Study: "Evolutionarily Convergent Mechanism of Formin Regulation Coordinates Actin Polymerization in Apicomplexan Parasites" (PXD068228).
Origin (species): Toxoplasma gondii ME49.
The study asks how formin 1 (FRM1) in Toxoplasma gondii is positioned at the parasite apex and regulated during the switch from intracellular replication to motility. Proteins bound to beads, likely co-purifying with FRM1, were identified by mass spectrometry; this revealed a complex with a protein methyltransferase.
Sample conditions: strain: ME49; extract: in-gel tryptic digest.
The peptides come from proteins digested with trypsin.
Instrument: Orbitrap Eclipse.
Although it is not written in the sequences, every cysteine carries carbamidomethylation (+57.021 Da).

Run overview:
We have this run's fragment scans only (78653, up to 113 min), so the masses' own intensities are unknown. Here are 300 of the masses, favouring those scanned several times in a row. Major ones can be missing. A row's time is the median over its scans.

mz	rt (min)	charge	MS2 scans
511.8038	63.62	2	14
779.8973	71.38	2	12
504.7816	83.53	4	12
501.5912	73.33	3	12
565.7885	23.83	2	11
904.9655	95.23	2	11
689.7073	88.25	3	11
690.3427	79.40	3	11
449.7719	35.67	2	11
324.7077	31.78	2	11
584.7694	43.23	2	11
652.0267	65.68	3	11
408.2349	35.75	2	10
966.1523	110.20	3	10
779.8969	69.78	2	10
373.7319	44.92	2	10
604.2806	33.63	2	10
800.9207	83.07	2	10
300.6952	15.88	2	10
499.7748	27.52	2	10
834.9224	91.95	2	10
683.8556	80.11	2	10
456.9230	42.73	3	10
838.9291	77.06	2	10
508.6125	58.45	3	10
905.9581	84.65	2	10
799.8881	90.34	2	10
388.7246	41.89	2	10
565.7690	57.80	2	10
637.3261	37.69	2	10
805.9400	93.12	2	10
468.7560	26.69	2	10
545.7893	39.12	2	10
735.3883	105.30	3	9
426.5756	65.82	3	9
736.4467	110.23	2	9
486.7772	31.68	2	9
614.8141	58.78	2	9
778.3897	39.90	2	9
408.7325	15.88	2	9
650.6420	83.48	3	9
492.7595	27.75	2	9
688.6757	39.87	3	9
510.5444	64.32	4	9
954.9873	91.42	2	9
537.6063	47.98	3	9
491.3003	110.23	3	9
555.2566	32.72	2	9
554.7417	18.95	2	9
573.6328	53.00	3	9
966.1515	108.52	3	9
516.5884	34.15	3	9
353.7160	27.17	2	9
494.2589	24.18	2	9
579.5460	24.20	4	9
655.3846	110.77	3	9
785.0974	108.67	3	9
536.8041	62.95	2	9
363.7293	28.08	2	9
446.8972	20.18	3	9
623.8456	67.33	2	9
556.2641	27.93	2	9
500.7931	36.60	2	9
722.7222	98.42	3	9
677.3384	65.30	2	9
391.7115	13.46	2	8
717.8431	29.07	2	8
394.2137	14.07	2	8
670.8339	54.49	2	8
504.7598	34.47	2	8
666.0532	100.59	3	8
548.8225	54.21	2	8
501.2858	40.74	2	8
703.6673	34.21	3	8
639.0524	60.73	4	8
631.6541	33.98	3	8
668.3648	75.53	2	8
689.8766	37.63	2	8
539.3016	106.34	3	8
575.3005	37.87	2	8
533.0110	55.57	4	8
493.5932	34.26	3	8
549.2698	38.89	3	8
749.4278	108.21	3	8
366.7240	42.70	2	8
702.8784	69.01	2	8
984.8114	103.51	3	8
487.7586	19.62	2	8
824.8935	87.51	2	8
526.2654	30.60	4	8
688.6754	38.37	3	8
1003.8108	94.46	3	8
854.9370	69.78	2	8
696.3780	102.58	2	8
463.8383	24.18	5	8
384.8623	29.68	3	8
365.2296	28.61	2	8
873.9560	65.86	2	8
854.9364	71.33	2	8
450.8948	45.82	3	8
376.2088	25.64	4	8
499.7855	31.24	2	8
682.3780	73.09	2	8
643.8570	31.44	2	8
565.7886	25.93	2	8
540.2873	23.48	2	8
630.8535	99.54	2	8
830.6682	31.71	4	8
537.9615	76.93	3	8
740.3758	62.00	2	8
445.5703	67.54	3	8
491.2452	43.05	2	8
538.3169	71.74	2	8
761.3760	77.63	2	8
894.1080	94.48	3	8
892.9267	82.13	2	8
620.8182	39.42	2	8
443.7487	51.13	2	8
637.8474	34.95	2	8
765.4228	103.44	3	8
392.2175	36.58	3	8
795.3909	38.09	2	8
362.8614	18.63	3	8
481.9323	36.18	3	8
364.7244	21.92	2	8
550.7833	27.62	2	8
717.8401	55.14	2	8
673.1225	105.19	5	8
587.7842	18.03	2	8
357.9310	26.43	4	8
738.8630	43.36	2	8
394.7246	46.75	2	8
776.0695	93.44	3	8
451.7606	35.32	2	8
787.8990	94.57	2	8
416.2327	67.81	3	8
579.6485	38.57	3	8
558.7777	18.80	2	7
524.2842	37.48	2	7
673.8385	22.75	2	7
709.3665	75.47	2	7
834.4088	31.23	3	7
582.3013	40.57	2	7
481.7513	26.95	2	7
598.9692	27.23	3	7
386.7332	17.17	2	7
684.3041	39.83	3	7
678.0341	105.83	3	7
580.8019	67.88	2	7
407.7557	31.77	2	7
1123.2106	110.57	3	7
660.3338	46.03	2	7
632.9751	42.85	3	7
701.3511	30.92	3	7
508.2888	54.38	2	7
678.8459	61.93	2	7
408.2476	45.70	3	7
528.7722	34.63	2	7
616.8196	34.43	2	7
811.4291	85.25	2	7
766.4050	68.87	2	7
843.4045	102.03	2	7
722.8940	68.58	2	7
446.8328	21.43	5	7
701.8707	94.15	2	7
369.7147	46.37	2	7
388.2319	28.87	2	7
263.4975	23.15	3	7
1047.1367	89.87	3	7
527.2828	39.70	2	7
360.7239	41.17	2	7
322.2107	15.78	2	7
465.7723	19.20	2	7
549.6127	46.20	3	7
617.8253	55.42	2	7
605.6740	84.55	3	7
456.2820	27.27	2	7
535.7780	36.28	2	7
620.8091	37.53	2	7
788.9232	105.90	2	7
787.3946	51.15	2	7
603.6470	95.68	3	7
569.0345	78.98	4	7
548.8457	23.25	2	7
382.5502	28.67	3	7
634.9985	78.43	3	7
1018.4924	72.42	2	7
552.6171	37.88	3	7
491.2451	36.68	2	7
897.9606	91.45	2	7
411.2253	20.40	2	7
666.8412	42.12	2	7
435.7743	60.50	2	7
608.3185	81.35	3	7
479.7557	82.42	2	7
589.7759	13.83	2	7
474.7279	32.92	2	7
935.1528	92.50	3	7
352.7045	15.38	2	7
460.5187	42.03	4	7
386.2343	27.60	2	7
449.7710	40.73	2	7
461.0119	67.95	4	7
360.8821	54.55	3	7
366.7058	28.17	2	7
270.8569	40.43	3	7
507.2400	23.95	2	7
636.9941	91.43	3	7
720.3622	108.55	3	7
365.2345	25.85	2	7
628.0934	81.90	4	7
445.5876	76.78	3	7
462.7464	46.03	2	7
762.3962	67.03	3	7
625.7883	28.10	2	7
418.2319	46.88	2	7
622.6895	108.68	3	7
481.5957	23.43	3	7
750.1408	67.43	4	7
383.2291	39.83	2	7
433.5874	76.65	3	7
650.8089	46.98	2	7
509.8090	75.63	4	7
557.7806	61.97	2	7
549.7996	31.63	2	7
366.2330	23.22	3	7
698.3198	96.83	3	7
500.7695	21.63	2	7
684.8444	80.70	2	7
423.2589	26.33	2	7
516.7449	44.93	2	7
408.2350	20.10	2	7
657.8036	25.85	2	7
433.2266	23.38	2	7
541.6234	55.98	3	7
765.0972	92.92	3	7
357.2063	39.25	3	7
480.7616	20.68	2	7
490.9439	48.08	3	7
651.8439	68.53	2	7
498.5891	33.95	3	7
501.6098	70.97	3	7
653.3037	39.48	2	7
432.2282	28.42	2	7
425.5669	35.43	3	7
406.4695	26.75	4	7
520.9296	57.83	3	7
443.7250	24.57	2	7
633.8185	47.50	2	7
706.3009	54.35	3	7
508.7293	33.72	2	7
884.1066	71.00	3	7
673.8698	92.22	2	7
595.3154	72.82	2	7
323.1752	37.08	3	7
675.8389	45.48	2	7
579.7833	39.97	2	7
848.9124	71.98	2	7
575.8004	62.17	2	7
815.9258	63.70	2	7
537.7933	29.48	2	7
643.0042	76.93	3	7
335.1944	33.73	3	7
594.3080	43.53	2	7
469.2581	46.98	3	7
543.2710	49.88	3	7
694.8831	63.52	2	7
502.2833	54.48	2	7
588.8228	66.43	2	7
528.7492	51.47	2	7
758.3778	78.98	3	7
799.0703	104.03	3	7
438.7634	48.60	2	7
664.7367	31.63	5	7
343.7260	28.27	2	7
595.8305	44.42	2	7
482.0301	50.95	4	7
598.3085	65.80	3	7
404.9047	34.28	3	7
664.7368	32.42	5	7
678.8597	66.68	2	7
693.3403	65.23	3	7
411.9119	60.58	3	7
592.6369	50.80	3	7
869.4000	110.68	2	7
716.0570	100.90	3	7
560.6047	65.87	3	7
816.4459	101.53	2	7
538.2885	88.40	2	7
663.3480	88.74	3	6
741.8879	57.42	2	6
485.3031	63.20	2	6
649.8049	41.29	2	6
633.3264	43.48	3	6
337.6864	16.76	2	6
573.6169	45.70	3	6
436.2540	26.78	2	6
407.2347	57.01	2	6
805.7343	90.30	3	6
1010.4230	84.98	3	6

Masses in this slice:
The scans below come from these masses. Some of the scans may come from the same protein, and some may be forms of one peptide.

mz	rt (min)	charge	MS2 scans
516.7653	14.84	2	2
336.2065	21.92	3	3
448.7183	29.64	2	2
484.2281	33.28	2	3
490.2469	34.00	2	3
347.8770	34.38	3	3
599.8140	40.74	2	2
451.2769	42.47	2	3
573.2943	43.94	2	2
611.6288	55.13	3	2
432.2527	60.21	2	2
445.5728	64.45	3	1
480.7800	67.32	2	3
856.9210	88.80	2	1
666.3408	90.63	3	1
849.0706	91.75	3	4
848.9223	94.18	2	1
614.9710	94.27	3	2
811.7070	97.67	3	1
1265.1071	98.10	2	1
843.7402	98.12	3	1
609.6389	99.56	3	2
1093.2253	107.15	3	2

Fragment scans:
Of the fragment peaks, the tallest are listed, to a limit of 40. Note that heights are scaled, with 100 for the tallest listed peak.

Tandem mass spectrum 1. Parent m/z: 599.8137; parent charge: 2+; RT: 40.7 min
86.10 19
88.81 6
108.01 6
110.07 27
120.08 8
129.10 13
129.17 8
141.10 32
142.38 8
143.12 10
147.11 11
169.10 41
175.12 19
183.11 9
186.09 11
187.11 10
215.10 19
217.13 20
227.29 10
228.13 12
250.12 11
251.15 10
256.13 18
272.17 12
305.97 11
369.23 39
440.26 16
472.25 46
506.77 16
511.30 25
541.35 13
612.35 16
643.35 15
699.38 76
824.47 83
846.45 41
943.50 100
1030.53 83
Potential peptides:
* APSPFSTAAPPR - confident, 99%
Labelled peaks: 175.12 [y1], 272.17 [y2], 369.23 [y3], 440.26 [y4], 511.30 [y5], 612.35 [y6], 699.38 [y7], 846.45 [y8], 943.50 [y9], 472.25 [y9++], 1030.53 [y10], 169.10 [b2], 256.13 [b3], 506.77 [y10-H2O++], 141.10 [a2], 228.13 [a3], 120.08 [immonium F]

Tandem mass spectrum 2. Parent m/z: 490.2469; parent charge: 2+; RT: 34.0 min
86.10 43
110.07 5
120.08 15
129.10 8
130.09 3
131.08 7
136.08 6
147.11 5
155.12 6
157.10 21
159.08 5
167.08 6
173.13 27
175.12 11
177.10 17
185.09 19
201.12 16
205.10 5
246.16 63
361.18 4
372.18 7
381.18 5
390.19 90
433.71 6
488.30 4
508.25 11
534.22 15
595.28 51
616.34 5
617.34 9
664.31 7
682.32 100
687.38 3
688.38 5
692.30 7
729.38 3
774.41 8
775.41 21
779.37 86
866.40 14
Potential peptides:
* LSPSSFDAR - confident, 99%
Labelled peaks: 175.12 [y1], 246.16 [y2], 361.18 [y3], 508.25 [y4], 595.28 [y5], 682.32 [y6], 779.37 [y7], 390.19 [y7++], 866.40 [y8], 433.71 [y8++], 201.12 [b2], 381.18 [y7-H2O++], 173.13 [a2], 157.10 [int. SP-CO], 167.08 [int. SP-H2O], 185.09 [int. SP], 534.22 [int. PSSFD], 86.10 [immonium L/I], 120.08 [immonium F]

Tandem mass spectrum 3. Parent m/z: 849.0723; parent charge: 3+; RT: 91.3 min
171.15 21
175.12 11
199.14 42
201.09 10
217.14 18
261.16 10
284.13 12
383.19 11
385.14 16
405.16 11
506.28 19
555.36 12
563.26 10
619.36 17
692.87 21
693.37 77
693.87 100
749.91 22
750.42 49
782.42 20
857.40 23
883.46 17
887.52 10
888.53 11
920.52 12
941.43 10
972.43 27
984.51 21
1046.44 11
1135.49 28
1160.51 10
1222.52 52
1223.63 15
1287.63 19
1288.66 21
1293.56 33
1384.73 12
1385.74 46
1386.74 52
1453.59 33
Potential peptides:
* AETVTQGDEDLVSSETTYIAM[+15.9949]LR - fairly confident, 90%
Labelled peaks: 175.12 [y1], 506.28 [y4], 619.36 [y5], 782.42 [y6], 883.46 [y7], 984.51 [y8], 1287.63 [y11], 201.09 [b2], 1046.44 [b10], 555.36 [y5-CH4SO], 920.52 [y8-CH4SO], 1223.63 [y11-CH4SO], 284.13 [b3-H2O], 383.19 [b4-H2O]
Likely interfering peptide: MLCASYDFFLCDR [z=2] - 405.16 [b3], 563.26 [y4], 857.40 [y6], 972.43 [y7], 1135.49 [y8], 1222.52 [y9], 1293.56 [y10], 1453.59 [y11]

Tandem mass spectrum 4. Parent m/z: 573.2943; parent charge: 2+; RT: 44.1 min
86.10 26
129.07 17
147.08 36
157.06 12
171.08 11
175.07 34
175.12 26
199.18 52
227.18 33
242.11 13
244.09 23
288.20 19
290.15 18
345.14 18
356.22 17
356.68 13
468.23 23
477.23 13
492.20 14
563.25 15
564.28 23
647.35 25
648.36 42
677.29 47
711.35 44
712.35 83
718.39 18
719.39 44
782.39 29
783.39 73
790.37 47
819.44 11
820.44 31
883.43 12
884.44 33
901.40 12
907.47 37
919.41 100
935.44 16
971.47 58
Potential peptides:
* LLELNASDDR - confident, 99%
Labelled peaks: 175.12 [y1], 290.15 [y2], 492.20 [y4], 563.25 [y5], 677.29 [y6], 790.37 [y7], 919.41 [y8], 227.18 [b2], 356.22 [b3], 971.47 [b9], 901.40 [y8-H2O], 199.18 [a2], 86.10 [immonium L/I]

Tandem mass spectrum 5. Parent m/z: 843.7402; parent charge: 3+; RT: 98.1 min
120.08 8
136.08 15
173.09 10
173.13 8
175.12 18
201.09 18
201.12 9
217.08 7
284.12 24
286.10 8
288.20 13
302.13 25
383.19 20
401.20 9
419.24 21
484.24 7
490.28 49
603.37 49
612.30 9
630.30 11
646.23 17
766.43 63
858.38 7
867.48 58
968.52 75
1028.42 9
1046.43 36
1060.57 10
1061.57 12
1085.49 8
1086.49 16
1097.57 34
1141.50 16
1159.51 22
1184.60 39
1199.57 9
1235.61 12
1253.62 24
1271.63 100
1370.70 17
Against scan 3, the neutral mass is about 16.00 Da lighter. Recurring here: that scan's b2, b10 and y1. Moved by the same mass: scan 3's y4 to 490.28, y5 to 603.37, y6 to 766.43, y7 to 867.48, y8 to 968.52.
Potential peptides:
* AETVTQGDEDLVSSETTYIAMLR - confident, 99%
Labelled peaks: 175.12 [y1], 288.20 [y2], 419.24 [y3], 490.28 [y4], 603.37 [y5], 766.43 [y6], 867.48 [y7], 968.52 [y8], 1097.57 [y9], 1184.60 [y10], 1271.63 [y11], 1370.70 [y12], 201.09 [b2], 302.13 [b3], 401.20 [b4], 1046.43 [b10], 1159.51 [b11], 1253.62 [y11-H2O], 284.12 [b3-H2O], 383.19 [b4-H2O], 484.24 [b5-H2O], 612.30 [b6-H2O], 1028.42 [b10-H2O], 1141.50 [b11-H2O], 173.09 [a2], 173.13 [int. TV-CO], 201.12 [int. TV], 217.08 [int. SE], 136.08 [immonium Y]

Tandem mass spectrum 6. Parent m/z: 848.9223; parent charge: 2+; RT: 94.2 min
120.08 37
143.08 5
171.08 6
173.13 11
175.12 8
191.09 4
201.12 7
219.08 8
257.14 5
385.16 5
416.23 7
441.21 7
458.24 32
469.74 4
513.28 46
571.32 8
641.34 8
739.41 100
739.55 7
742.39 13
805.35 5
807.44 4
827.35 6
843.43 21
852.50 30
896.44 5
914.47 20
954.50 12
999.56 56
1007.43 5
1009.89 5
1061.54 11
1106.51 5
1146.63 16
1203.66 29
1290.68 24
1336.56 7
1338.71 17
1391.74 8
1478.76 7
Potential peptides:
* SMSTSGFFLPALPGER - confident, 99%
Labelled peaks: 175.12 [y1], 458.24 [y4], 571.32 [y5], 739.41 [y7], 852.50 [y8], 999.56 [y9], 1146.63 [y10], 1203.66 [y11], 1290.68 [y12], 1391.74 [y13], 1478.76 [y14], 219.08 [b2], 441.21 [y4-NH3], 827.35 [b8-H2O], 191.09 [a2], 120.08 [immonium F]

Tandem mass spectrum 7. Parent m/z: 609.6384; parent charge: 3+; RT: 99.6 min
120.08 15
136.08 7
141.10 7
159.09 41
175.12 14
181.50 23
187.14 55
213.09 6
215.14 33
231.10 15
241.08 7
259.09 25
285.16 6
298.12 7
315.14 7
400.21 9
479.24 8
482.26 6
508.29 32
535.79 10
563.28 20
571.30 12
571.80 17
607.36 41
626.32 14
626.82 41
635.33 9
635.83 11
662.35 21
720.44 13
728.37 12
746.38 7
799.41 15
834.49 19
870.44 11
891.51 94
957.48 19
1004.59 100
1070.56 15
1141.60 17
Potential peptides:
* EELWQALSAHVAMWR - confident, 99%
Labelled peaks: 175.12 [y1], 563.28 [y4], 662.35 [y5], 799.41 [y6], 400.21 [y6++], 479.24 [y8++], 1070.56 [y9], 535.79 [y9++], 1141.60 [y10], 571.30 [y10++], 635.33 [y11++], 728.37 [y12++], 259.09 [b2], 870.44 [b7], 957.48 [b8], 626.32 [y11-H2O++], 626.82 [y11-NH3++], 241.08 [b2-H2O], 231.10 [a2], 159.09 [immonium W], 571.80 [y10++ 13C], 635.83 [y11++ 13C]
Likely interfering peptide: TLLGNLVGYLR [z=2] - 215.14 [b2], 508.29 [y4], 607.36 [y5], 720.44 [y6], 834.49 [y7], 891.51 [y8], 1004.59 [y9]

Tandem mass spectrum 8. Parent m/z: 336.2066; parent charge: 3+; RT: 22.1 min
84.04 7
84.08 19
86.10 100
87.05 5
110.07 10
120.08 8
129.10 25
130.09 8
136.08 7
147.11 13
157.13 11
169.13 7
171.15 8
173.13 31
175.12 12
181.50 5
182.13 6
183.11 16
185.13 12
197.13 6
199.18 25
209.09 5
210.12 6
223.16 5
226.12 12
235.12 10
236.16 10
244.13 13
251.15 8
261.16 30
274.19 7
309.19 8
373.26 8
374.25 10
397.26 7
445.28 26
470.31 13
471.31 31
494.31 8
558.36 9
Potential peptides:
* QVVVSPHLK - fairly confident, 90%
Labelled peaks: 147.11 [y1], 397.26 [y3], 494.31 [y4], 129.10 [y1-H2O], 130.09 [y1-NH3], 210.12 [b2-H2O], 309.19 [b3-H2O], 84.04 [immonium Q-NH3], 84.08 [immonium K-NH3], 86.10 [immonium L/I], 110.07 [immonium H]

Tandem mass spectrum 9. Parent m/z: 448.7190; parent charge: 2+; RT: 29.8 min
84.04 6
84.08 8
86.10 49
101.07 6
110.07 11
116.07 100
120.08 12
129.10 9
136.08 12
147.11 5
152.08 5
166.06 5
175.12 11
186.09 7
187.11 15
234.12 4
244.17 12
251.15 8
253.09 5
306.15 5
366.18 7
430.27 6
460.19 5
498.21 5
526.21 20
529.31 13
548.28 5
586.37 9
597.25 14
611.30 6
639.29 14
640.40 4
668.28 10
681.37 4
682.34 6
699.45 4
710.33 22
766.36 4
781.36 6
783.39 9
Potential peptides:
* IHDCLAAP - confident, 99%
Labelled peaks: 116.07 [y1], 187.11 [y2], 251.15 [b2], 366.18 [b3], 526.21 [b4], 639.29 [b5], 710.33 [b6], 781.36 [b7], 498.21 [a4], 611.30 [a5], 253.09 [int. HD], 460.19 [int. DCLA], 86.10 [immonium L/I], 110.07 [immonium H]

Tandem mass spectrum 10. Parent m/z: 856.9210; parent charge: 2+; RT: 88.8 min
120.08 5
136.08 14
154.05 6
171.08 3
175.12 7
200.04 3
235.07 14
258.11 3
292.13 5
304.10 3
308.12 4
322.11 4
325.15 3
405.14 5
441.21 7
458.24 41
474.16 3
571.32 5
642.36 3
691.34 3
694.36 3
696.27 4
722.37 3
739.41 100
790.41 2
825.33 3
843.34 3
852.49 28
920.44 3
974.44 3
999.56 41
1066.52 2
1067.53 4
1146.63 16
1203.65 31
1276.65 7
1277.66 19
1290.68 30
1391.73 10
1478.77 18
Compared with scan 6, the neutral mass is about 16.00 Da heavier. Shared peaks include scan 6's y7, y8, y9, y10, y11, y12, y13 and y14. Moved by the same mass: scan 6's b2 to 235.07.
Potential peptides:
* SM[+15.9949]STSGFFLPALPGER - confident, 99%
Labelled peaks: 175.12 [y1], 458.24 [y4], 571.32 [y5], 642.36 [y6], 739.41 [y7], 852.49 [y8], 999.56 [y9], 1146.63 [y10], 1203.65 [y11], 1290.68 [y12], 1391.73 [y13], 1478.77 [y14], 235.07 [b2], 322.11 [b3], 974.44 [b9], 441.21 [y4-NH3], 171.08 [b2-CH4SO], 258.11 [b3-CH4SO], 304.10 [b3-H2O], 405.14 [b4-H2O], 696.27 [b7-H2O], 843.34 [b8-H2O], 292.13 [int. SGF], 120.08 [immonium F]

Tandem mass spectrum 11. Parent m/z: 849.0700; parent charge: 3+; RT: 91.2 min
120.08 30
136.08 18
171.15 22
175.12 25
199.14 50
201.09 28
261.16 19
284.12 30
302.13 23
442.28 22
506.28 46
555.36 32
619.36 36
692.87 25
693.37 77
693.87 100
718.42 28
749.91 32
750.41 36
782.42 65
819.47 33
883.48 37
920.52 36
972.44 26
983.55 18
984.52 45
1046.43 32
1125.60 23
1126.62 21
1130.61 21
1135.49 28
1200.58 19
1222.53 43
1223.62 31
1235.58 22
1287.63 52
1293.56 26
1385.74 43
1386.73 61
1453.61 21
Same precursor as scan 3 and at about the same time. The peaks in common include that scan's b10, y1, y4, y5, y6, y7, y8 and y11.
Potential peptides:
* AETVTQGDEDLVSSETTYIAM[+15.9949]LR - confident, 99%
Labelled peaks: 175.12 [y1], 506.28 [y4], 619.36 [y5], 782.42 [y6], 883.48 [y7], 984.52 [y8], 1200.58 [y10], 1287.63 [y11], 201.09 [b2], 302.13 [b3], 1046.43 [b10], 442.28 [y4-CH4SO], 555.36 [y5-CH4SO], 718.42 [y6-CH4SO], 819.47 [y7-CH4SO], 920.52 [y8-CH4SO], 284.12 [b3-H2O], 136.08 [immonium Y]

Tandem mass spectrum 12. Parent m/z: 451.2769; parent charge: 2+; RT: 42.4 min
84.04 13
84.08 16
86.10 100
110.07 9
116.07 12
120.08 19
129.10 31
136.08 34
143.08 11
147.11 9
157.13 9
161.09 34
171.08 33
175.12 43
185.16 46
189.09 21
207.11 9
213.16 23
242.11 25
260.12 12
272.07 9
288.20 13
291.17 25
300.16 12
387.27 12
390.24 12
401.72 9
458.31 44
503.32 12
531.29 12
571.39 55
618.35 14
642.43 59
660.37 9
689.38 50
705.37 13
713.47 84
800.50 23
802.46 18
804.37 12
Potential peptides:
* TSAALALVR - confident, 98%
Labelled peaks: 175.12 [y1], 387.27 [y3], 458.31 [y4], 571.39 [y5], 642.43 [y6], 713.47 [y7], 800.50 [y8], 189.09 [b2], 260.12 [b3], 171.08 [b2-H2O], 242.11 [b3-H2O], 161.09 [a2], 143.08 [int. AA], 185.16 [int. LV-CO], 213.16 [int. LV], 86.10 [immonium L/I]

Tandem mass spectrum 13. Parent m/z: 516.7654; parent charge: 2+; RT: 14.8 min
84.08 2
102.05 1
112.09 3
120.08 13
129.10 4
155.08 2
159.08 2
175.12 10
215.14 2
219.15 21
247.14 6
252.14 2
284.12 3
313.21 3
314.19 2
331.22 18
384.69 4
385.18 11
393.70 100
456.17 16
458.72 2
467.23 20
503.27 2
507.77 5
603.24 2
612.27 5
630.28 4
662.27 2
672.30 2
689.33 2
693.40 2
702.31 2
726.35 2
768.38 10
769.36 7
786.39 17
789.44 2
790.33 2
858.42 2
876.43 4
Potential peptides:
* VFPGEGDRR - confident, 99%
Labelled peaks: 175.12 [y1], 331.22 [y2], 503.27 [y4], 252.14 [y4++], 689.33 [y6], 786.39 [y7], 393.70 [y7++], 467.23 [y8++], 247.14 [b2], 702.31 [b7], 313.21 [y2-H2O], 314.19 [y2-NH3], 672.30 [y6-NH3], 768.38 [y7-H2O], 769.36 [y7-NH3], 384.69 [y7-H2O++], 385.18 [y7-NH3++], 458.72 [y8-NH3++], 219.15 [a2], 155.08 [int. PG], 284.12 [int. PGE], 456.17 [int. PGEGD], 612.27 [int. PGEGDR], 102.05 [immonium E], 112.09 [immonium R-NH3], 120.08 [immonium F]

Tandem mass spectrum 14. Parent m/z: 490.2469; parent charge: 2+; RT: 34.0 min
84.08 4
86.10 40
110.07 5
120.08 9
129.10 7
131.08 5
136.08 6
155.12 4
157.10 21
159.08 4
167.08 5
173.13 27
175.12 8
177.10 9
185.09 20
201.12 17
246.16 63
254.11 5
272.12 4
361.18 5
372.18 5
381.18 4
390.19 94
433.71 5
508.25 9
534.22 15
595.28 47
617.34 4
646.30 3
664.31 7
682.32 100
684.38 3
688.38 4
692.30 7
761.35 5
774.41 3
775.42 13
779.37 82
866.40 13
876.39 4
The same precursor as scan 2 and at about the same time. The peaks in common include that scan's y3, y4, y5, y6, y7, y7++, y8 and y8++.
Potential peptides:
* LSPSSFDAR - confident, 99%
Labelled peaks: 175.12 [y1], 246.16 [y2], 361.18 [y3], 508.25 [y4], 595.28 [y5], 682.32 [y6], 779.37 [y7], 390.19 [y7++], 866.40 [y8], 433.71 [y8++], 201.12 [b2], 664.31 [y6-H2O], 761.35 [y7-H2O], 381.18 [y7-H2O++], 173.13 [a2], 157.10 [int. SP-CO], 167.08 [int. SP-H2O], 185.09 [int. SP], 254.11 [int. SPS-H2O], 272.12 [int. SPS], 534.22 [int. PSSFD], 86.10 [immonium L/I], 120.08 [immonium F]

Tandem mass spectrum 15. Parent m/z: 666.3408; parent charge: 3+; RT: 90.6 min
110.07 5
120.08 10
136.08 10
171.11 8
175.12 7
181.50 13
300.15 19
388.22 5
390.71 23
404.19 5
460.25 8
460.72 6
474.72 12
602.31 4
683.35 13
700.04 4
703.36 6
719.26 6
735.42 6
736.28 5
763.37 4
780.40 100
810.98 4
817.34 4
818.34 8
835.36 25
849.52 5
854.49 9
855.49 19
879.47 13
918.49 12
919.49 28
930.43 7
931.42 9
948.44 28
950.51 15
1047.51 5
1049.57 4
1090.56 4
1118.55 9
Potential peptides:
* QHCFYVLVAVPPYTFR - confident, 99%
Labelled peaks: 175.12 [y1], 683.35 [y5], 780.40 [y6], 390.71 [y6++], 879.47 [y7], 950.51 [y8], 1049.57 [y9], 835.36 [b6], 948.44 [b7], 474.72 [b7++], 1047.51 [b8], 1118.55 [b9], 763.37 [y6-NH3], 719.26 [b5-NH3], 817.34 [b6-H2O], 930.43 [b7-H2O], 1090.56 [a9], 171.11 [int. VA], 110.07 [immonium H], 120.08 [immonium F], 136.08 [immonium Y]

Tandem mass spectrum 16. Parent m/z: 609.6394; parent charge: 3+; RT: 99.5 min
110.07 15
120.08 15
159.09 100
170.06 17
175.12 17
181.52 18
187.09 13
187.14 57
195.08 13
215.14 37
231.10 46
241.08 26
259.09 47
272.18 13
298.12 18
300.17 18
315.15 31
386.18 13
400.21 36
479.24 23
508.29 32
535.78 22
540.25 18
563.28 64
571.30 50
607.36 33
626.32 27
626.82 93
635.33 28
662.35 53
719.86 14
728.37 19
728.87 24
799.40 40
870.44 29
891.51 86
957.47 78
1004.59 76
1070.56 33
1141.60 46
Same precursor as scan 7 and at about the same time. Recurring here: that scan's y6++, y8++, y9, y9++, y10, y10++, y11++ and y12++.
Potential peptides:
* EELWQALSAHVAMWR - confident, 99%
Labelled peaks: 175.12 [y1], 563.28 [y4], 662.35 [y5], 799.40 [y6], 400.21 [y6++], 479.24 [y8++], 1070.56 [y9], 535.78 [y9++], 1141.60 [y10], 571.30 [y10++], 635.33 [y11++], 728.37 [y12++], 259.09 [b2], 870.44 [b7], 957.47 [b8], 626.32 [y11-H2O++], 626.82 [y11-NH3++], 719.86 [y12-NH3++], 241.08 [b2-H2O], 540.25 [b4-H2O], 231.10 [a2], 272.18 [int. LW-CO], 300.17 [int. LW], 315.15 [int. WQ], 386.18 [int. WQA], 110.07 [immonium H], 159.09 [immonium W], 728.87 [y12++ 13C]
Likely interfering peptide: TLLGNLVGYLR [z=2] - 215.14 [b2], 508.29 [y4], 607.36 [y5], 891.51 [y8], 1004.59 [y9]

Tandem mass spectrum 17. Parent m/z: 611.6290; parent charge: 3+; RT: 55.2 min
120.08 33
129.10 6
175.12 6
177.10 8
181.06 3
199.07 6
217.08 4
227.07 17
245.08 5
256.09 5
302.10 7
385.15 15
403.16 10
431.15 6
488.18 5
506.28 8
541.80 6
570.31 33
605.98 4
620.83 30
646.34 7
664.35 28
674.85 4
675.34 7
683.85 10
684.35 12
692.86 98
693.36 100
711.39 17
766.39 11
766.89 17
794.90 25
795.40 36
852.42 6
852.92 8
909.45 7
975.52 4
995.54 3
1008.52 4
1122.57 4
Potential peptides:
* EDGFGSTGASGRPPWVGR - confident, 99%
Labelled peaks: 175.12 [y1], 711.39 [y6], 506.28 [y9++], 541.80 [y10++], 570.31 [y11++], 620.83 [y12++], 664.35 [y13++], 692.86 [y14++], 766.39 [y15++], 794.90 [y16++], 852.42 [y17++], 245.08 [b2], 302.10 [b3], 1122.57 [y11-NH3], 683.85 [y14-H2O++], 227.07 [b2-H2O], 431.15 [b4-H2O], 488.18 [b5-H2O], 217.08 [a2], 120.08 [immonium F], 684.35 [y14-H2O++ 13C], 693.36 [y14++ 13C], 766.89 [y15++ 13C], 795.40 [y16++ 13C], 852.92 [y17++ 13C]

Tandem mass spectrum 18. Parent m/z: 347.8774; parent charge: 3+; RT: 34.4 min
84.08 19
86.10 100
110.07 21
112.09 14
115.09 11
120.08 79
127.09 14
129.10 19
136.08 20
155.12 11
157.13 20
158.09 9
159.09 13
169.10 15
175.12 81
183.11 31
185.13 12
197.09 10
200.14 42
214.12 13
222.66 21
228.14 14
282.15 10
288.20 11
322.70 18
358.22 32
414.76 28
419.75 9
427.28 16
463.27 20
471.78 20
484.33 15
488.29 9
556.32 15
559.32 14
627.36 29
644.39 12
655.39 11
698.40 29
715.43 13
Potential peptides:
* VNLAAELRR - confident, 99%
Labelled peaks: 175.12 [y1], 222.66 [y3++], 644.39 [y5], 322.70 [y5++], 715.43 [y6], 358.22 [y6++], 414.76 [y7++], 471.78 [y8++], 214.12 [b2], 158.09 [y1-NH3], 427.28 [y3-NH3], 556.32 [y4-NH3], 627.36 [y5-NH3], 698.40 [y6-NH3], 463.27 [y8-NH3++], 197.09 [b2-NH3], 157.13 [int. LA-CO], 185.13 [int. LA], 200.14 [int. NL-CO], 228.14 [int. NL], 86.10 [immonium L/I], 112.09 [immonium R-NH3]

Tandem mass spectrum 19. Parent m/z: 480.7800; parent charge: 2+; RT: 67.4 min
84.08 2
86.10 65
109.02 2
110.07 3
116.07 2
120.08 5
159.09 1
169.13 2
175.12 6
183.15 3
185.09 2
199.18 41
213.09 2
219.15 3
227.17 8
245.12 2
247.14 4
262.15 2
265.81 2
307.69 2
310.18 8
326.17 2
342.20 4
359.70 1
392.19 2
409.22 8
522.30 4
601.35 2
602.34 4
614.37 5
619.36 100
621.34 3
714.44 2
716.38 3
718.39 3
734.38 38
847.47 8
Potential peptides:
* IIDPIFSR - confident, 99%
Labelled peaks: 175.12 [y1], 262.15 [y2], 409.22 [y3], 522.30 [y4], 619.36 [y5], 310.18 [y5++], 734.38 [y6], 847.47 [y7], 227.17 [b2], 342.20 [b3], 245.12 [y2-NH3], 392.19 [y3-NH3], 199.18 [a2], 185.09 [int. DP-CO], 213.09 [int. DP], 326.17 [int. IDP], 86.10 [immonium L/I], 120.08 [immonium F]

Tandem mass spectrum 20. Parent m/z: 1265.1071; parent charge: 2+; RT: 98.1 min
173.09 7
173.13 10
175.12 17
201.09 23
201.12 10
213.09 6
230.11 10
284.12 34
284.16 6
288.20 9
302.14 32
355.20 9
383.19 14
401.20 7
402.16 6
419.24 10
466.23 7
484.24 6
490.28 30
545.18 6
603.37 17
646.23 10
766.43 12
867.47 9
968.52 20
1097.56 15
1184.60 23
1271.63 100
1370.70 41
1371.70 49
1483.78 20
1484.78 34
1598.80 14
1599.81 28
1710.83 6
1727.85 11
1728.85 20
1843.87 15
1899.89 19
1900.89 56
The same neutral mass as scan 5, at another charge and at about the same time. Recurring here: scan 5's y5, y6, y7, y8, y9, y10, y11 and y12.
Potential peptides:
* AETVTQGDEDLVSSETTYIAMLR - confident, 99%
Labelled peaks: 175.12 [y1], 288.20 [y2], 419.24 [y3], 490.28 [y4], 603.37 [y5], 766.43 [y6], 867.47 [y7], 968.52 [y8], 1097.56 [y9], 1184.60 [y10], 1271.63 [y11], 1370.70 [y12], 1483.78 [y13], 1598.80 [y14], 1727.85 [y15], 1899.89 [y17], 201.09 [b2], 302.14 [b3], 401.20 [b4], 1710.83 [y15-NH3], 284.12 [b3-H2O], 383.19 [b4-H2O], 484.24 [b5-H2O], 173.09 [a2], 173.13 [int. TV-CO], 201.12 [int. TV], 230.11 [int. TQ], 402.16 [int. TQGD], 1371.70 [y12 13C], 1484.78 [y13 13C], 1728.85 [y15 13C]

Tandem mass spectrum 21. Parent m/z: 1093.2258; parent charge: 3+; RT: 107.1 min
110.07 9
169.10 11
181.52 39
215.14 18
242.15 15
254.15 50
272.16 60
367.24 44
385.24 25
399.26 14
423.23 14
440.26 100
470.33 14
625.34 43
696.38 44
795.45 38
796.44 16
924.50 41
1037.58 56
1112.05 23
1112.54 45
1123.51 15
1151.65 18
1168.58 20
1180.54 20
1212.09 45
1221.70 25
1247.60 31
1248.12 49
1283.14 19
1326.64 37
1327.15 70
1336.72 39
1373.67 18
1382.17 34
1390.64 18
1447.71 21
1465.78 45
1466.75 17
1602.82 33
Potential peptides:
* AVTLLQSAASIYDDNLHEDAILEVAGQPPAR - confident, 99%
Labelled peaks: 440.26 [y4], 625.34 [y6], 696.38 [y7], 795.45 [y8], 924.50 [y9], 1037.58 [y10], 1221.70 [y12], 1336.72 [y13], 1465.78 [y14], 1602.82 [y15], 1112.05 [y20++], 1168.58 [y21++], 1212.09 [y22++], 1247.60 [y23++], 1283.14 [y24++], 1326.64 [y25++], 272.16 [b3], 385.24 [b4], 1327.15 [b25++], 423.23 [y4-NH3], 1382.17 [y26-NH3++], 254.15 [b3-H2O], 367.24 [b4-H2O], 1112.54 [b21-NH3++], 169.10 [int. PA], 215.14 [int. TL], 242.15 [int. LQ], 110.07 [immonium H]

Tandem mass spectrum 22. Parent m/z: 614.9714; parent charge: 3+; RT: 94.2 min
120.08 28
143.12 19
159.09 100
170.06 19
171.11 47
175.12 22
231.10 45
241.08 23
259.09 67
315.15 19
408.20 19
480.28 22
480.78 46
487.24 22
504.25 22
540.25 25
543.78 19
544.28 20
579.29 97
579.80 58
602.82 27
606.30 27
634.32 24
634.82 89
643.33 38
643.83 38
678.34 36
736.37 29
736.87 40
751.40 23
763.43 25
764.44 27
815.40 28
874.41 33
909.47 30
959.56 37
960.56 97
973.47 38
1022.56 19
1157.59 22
Relative to scan 16, this peptide measures about 16.00 Da heavier. The peaks in common include that scan's b2 and y1. Moved by the same mass, divided by the ion's charge: that scan's y5 to 678.34, y6 to 815.40, y6++ to 408.20, y8++ to 487.24, y9++ to 543.78.
Potential peptides:
* EELWQALSAHVAM[+15.9949]WR - confident, 99%
Labelled peaks: 175.12 [y1], 678.34 [y5], 815.40 [y6], 408.20 [y6++], 973.47 [y8], 487.24 [y8++], 543.78 [y9++], 1157.59 [y10], 579.29 [y10++], 643.33 [y11++], 736.37 [y12++], 259.09 [b2], 751.40 [y6-CH4SO], 909.47 [y8-CH4SO], 1022.56 [y9-CH4SO], 634.32 [y11-H2O++], 634.82 [y11-NH3++], 241.08 [b2-H2O], 540.25 [b4-H2O], 231.10 [a2], 143.12 [int. VA-CO], 171.11 [int. VA], 315.15 [int. WQ], 159.09 [immonium W], 544.28 [y9++ 13C], 643.83 [y11++ 13C], 736.87 [y12++ 13C]

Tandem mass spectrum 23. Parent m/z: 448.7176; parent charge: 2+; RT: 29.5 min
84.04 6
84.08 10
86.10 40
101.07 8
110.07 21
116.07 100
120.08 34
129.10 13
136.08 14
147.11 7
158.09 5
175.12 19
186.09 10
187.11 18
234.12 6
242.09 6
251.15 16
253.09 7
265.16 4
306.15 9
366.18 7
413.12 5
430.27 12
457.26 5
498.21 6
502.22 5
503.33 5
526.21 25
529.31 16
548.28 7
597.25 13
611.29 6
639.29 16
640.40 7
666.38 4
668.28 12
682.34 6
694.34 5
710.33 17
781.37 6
The same precursor as scan 9 and at about the same time. Shared peaks include that scan's b2, b3, b4, b5, b6, b7, y1 and y2.
Potential peptides:
* IHDCLAAP - confident, 99%
Labelled peaks: 116.07 [y1], 187.11 [y2], 251.15 [b2], 366.18 [b3], 526.21 [b4], 639.29 [b5], 710.33 [b6], 781.37 [b7], 498.21 [a4], 611.29 [a5], 682.34 [a6], 253.09 [int. HD], 413.12 [int. HDC], 86.10 [immonium L/I], 110.07 [immonium H]

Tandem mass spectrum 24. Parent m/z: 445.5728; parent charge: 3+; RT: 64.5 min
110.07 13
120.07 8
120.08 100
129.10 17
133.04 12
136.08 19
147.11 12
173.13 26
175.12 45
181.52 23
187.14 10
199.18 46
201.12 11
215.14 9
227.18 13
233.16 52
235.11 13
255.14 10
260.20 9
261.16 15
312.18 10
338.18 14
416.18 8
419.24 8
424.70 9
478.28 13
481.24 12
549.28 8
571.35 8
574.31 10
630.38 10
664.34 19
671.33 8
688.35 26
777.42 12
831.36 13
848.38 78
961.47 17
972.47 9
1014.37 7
Potential peptides:
* FIIICNYVHR - confident, 99%
Labelled peaks: 175.12 [y1], 312.18 [y2], 574.31 [y4], 688.35 [y5], 848.38 [y6], 424.70 [y6++], 961.47 [y7], 481.24 [y7++], 261.16 [b2], 671.33 [y5-NH3], 831.36 [y6-NH3], 416.18 [y6-NH3++], 233.16 [a2], 199.18 [int. II-CO], 227.18 [int. II], 110.07 [immonium H], 120.08 [immonium F], 133.04 [immonium C(cam)], 136.08 [immonium Y]

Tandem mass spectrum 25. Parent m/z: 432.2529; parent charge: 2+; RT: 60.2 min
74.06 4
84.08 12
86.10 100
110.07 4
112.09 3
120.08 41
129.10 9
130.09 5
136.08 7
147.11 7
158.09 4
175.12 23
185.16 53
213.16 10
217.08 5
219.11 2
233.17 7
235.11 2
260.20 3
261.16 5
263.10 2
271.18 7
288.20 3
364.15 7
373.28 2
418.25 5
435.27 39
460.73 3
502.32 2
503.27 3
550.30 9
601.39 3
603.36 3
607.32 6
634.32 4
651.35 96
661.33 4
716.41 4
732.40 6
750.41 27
Potential peptides:
* IVTDFLR - confident, 99%
Labelled peaks: 175.12 [y1], 288.20 [y2], 435.27 [y3], 550.30 [y4], 651.35 [y5], 750.41 [y6], 213.16 [b2], 158.09 [y1-NH3], 271.18 [y2-NH3], 418.25 [y3-NH3], 634.32 [y5-NH3], 732.40 [y6-H2O], 185.16 [a2], 217.08 [int. TD], 233.17 [int. FL-CO], 235.11 [int. DF-CO], 261.16 [int. FL], 263.10 [int. DF], 364.15 [int. TDF], 74.06 [immonium T], 86.10 [immonium L/I], 112.09 [immonium R-NH3], 120.08 [immonium F]

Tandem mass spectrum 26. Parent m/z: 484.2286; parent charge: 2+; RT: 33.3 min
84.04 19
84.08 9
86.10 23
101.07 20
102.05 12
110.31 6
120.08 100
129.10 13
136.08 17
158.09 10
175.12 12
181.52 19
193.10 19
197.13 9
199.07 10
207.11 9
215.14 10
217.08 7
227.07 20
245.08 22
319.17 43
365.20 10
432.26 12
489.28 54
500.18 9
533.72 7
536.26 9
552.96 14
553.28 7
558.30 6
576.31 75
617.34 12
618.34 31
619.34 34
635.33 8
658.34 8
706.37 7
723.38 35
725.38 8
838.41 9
Potential peptides:
* EDFSGLSGR - confident, 99%
Labelled peaks: 175.12 [y1], 319.17 [y3], 432.26 [y4], 489.28 [y5], 576.31 [y6], 723.38 [y7], 838.41 [y8], 245.08 [b2], 158.09 [y1-NH3], 558.30 [y6-H2O], 227.07 [b2-H2O], 102.05 [a1], 217.08 [a2], 84.04 [immonium E-H2O], 86.10 [immonium L/I], 120.08 [immonium F]

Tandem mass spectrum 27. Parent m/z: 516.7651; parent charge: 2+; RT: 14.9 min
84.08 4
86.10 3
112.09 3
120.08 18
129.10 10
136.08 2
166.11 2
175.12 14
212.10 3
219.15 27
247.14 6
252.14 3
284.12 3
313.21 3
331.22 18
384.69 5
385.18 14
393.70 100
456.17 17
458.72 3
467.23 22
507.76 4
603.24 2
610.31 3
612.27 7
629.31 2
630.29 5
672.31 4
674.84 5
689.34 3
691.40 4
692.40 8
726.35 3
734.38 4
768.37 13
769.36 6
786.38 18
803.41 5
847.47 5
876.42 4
Same precursor as scan 13 and at about the same time. The peaks in common include scan 13's b2, y1, y2, y4++, y6, y7, y7++ and y8++.
Potential peptides:
* VFPGEGDRR - confident, 99%
Labelled peaks: 175.12 [y1], 331.22 [y2], 252.14 [y4++], 689.34 [y6], 786.38 [y7], 393.70 [y7++], 467.23 [y8++], 247.14 [b2], 313.21 [y2-H2O], 672.31 [y6-NH3], 768.37 [y7-H2O], 769.36 [y7-NH3], 384.69 [y7-H2O++], 385.18 [y7-NH3++], 458.72 [y8-NH3++], 219.15 [a2], 507.76 [precursor-H2O++], 284.12 [int. PGE], 456.17 [int. PGEGD], 612.27 [int. PGEGDR], 112.09 [immonium R-NH3], 120.08 [immonium F]

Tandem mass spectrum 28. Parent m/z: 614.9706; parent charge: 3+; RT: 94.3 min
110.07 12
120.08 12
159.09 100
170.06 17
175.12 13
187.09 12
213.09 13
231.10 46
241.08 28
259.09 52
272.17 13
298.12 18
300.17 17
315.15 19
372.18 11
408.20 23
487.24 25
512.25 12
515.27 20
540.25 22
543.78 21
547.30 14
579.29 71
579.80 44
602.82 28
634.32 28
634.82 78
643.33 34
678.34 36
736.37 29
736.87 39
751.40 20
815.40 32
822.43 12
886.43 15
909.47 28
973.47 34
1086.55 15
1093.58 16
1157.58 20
Same precursor as scan 22 and at about the same time. Shared peaks include scan 22's y6, y6++, y8, y8++, y9++, y10, y11++ and y12++.
Potential peptides:
* EELWQALSAHVAM[+15.9949]WR - confident, 99%
Labelled peaks: 175.12 [y1], 678.34 [y5], 815.40 [y6], 408.20 [y6++], 886.43 [y7], 973.47 [y8], 487.24 [y8++], 1086.55 [y9], 543.78 [y9++], 1157.58 [y10], 643.33 [y11++], 736.37 [y12++], 259.09 [b2], 372.18 [b3], 515.27 [y4-CH4SO], 751.40 [y6-CH4SO], 822.43 [y7-CH4SO], 909.47 [y8-CH4SO], 1093.58 [y10-CH4SO], 634.32 [y11-H2O++], 634.82 [y11-NH3++], 241.08 [b2-H2O], 540.25 [b4-H2O], 231.10 [a2], 272.17 [int. LW-CO], 300.17 [int. LW], 315.15 [int. WQ], 110.07 [immonium H], 159.09 [immonium W], 736.87 [y12++ 13C]

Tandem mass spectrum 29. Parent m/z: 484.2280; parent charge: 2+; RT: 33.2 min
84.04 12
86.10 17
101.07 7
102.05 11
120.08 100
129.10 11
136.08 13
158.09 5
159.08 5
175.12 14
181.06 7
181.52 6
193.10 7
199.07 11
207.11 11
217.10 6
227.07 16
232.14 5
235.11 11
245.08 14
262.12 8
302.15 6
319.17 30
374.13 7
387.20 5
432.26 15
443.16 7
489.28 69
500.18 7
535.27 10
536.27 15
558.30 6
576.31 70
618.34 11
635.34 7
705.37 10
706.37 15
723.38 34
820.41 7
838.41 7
Same precursor as scan 26 and at about the same time. The peaks in common include scan 26's b2, y1, y3, y4, y5, y6, y7 and y8.
Potential peptides:
* EDFSGLSGR - confident, 99%
Labelled peaks: 175.12 [y1], 232.14 [y2], 319.17 [y3], 432.26 [y4], 489.28 [y5], 576.31 [y6], 723.38 [y7], 838.41 [y8], 245.08 [b2], 158.09 [y1-NH3], 302.15 [y3-NH3], 558.30 [y6-H2O], 705.37 [y7-H2O], 227.07 [b2-H2O], 374.13 [b3-H2O], 102.05 [a1], 207.11 [int. FS-CO], 217.10 [int. FS-H2O], 235.11 [int. FS], 84.04 [immonium E-H2O], 86.10 [immonium L/I], 120.08 [immonium F]

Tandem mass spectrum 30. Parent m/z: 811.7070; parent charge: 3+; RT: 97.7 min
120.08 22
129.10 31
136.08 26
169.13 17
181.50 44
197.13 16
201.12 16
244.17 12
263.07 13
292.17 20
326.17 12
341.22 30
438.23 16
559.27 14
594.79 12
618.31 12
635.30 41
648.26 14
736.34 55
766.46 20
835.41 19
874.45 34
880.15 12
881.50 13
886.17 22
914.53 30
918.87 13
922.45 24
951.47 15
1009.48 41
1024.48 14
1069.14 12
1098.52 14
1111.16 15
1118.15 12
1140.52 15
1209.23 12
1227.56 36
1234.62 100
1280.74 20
Potential peptides:
* M[+15.9949]DSAGAVISSVTASMSSVTGSMQGR - fairly confident, 90%
Labelled peaks: 635.30 [y6], 736.34 [y7], 835.41 [y8], 922.45 [y9], 1009.48 [y10], 1140.52 [y11], 1227.56 [y12], 263.07 [b2], 648.26 [b7], 341.22 [int. GAVI]

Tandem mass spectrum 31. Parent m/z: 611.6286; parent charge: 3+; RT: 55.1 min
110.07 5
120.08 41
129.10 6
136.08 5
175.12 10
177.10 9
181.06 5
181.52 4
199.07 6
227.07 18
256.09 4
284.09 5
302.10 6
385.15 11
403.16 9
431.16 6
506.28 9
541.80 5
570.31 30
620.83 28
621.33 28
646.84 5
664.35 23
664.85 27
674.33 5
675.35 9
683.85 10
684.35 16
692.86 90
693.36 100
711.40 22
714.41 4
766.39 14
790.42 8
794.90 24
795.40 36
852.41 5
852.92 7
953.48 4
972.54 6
Same precursor as scan 17 and at about the same time. Shared peaks include that scan's y10++, y11++, y12++, y13++, y14++, y15++, y16++ and y17++.
Potential peptides:
* EDGFGSTGASGRPPWVGR - confident, 99%
Labelled peaks: 175.12 [y1], 711.40 [y6], 506.28 [y9++], 541.80 [y10++], 570.31 [y11++], 620.83 [y12++], 664.35 [y13++], 692.86 [y14++], 766.39 [y15++], 794.90 [y16++], 852.41 [y17++], 302.10 [b3], 683.85 [y14-H2O++], 227.07 [b2-H2O], 284.09 [b3-H2O], 431.16 [b4-H2O], 120.08 [immonium F], 621.33 [y12++ 13C], 664.85 [y13++ 13C], 684.35 [y14-H2O++ 13C], 693.36 [y14++ 13C], 795.40 [y16++ 13C]

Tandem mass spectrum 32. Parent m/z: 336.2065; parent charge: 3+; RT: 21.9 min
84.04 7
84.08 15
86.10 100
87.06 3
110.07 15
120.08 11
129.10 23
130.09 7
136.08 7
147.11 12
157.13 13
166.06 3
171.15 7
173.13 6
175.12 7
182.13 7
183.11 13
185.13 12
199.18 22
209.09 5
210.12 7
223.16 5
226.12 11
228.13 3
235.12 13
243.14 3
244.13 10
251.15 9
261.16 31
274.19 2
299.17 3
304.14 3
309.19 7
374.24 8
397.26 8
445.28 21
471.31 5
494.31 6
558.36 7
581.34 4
Same precursor as scan 8 and at about the same time. Recurring here: that scan's y1, y3 and y4.
Potential peptides:
* QVVVSPHLK - confident, 99%
Labelled peaks: 147.11 [y1], 397.26 [y3], 494.31 [y4], 581.34 [y5], 228.13 [b2], 129.10 [y1-H2O], 130.09 [y1-NH3], 210.12 [b2-H2O], 309.19 [b3-H2O], 84.04 [immonium Q-NH3], 84.08 [immonium K-NH3], 86.10 [immonium L/I], 110.07 [immonium H]

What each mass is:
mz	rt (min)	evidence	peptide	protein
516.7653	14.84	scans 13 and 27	VFPGEGDRR	Arginine decarboxylase (A0A125YK43)
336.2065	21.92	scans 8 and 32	QVVVSPHLK	Replication factor C subunit 2, putative (A0A125YUA5)
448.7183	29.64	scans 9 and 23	IHDCLAAP	Replication factor C subunit 2, putative (A0A125YUA5)
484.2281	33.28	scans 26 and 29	EDFSGLSGR	Arginine decarboxylase (A0A125YK43)
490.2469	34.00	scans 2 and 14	LSPSSFDAR	Arginine decarboxylase (A0A125YK43)
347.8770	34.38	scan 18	VNLAAELRR	Arginine decarboxylase (A0A125YK43)
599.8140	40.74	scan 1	APSPFSTAAPPR	Replication factor C subunit 2, putative (A0A125YUA5)
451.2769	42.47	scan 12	TSAALALVR	Replication factor C subunit 2, putative (A0A125YUA5)
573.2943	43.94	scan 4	LLELNASDDR	Replication factor C subunit 2, putative (A0A125YUA5)
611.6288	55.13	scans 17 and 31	EDGFGSTGASGRPPWVGR	Arginine decarboxylase (A0A125YK43)
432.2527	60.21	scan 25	IVTDFLR	Replication factor C subunit 2, putative (A0A125YUA5)
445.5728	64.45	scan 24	FIIICNYVHR	Replication factor C subunit 2, putative (A0A125YUA5)
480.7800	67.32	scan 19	IIDPIFSR	Replication factor C subunit 2, putative (A0A125YUA5)
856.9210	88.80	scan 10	SM[+15.9949]STSGFFLPALPGER	Arginine decarboxylase (A0A125YK43)
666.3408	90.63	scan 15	QHCFYVLVAVPPYTFR	Arginine decarboxylase (A0A125YK43)
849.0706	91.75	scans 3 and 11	AETVTQGDEDLVSSETTYIAM[+15.9949]LR	Arginine decarboxylase (A0A125YK43)
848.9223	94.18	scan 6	SMSTSGFFLPALPGER	Arginine decarboxylase (A0A125YK43)
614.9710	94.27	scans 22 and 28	EELWQALSAHVAM[+15.9949]WR	Arginine decarboxylase (A0A125YK43)
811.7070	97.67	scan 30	M[+15.9949]DSAGAVISSVTASMSSVTGSMQGR	Arginine decarboxylase (A0A125YK43)
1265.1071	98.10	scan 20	AETVTQGDEDLVSSETTYIAMLR	Arginine decarboxylase (A0A125YK43)
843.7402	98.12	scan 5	AETVTQGDEDLVSSETTYIAMLR	Arginine decarboxylase (A0A125YK43)
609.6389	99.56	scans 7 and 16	EELWQALSAHVAMWR	Arginine decarboxylase (A0A125YK43)
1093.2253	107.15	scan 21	AVTLLQSAASIYDDNLHEDAILEVAGQPPAR	Replication factor C subunit 2, putative (A0A125YUA5)

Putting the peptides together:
- Scans 1, 4, 8, 9, 12, 19, 21, 23, 24, 25 and 32: 9 peptides of Replication factor C subunit 2, putative (TGME49_237110, A0A125YUA5). These scans cover residues 13-24, 78-86, 98-107, 172-189, 237-274, 307-315 and 350-357 of its 357 residues.
- Scans 2, 3, 5, 6, 7, 10, 11, 13, 14, 15, 16, 17, 18, 20, 22, 26, 27, 28, 29, 30 and 31: 10 peptides of Arginine decarboxylase (TGME49_280700, A0A125YK43). These scans cover residues 34-49, 77-85, 108-125, 130-147, 184-221, 259-299 and 305-313 of its 1225 residues.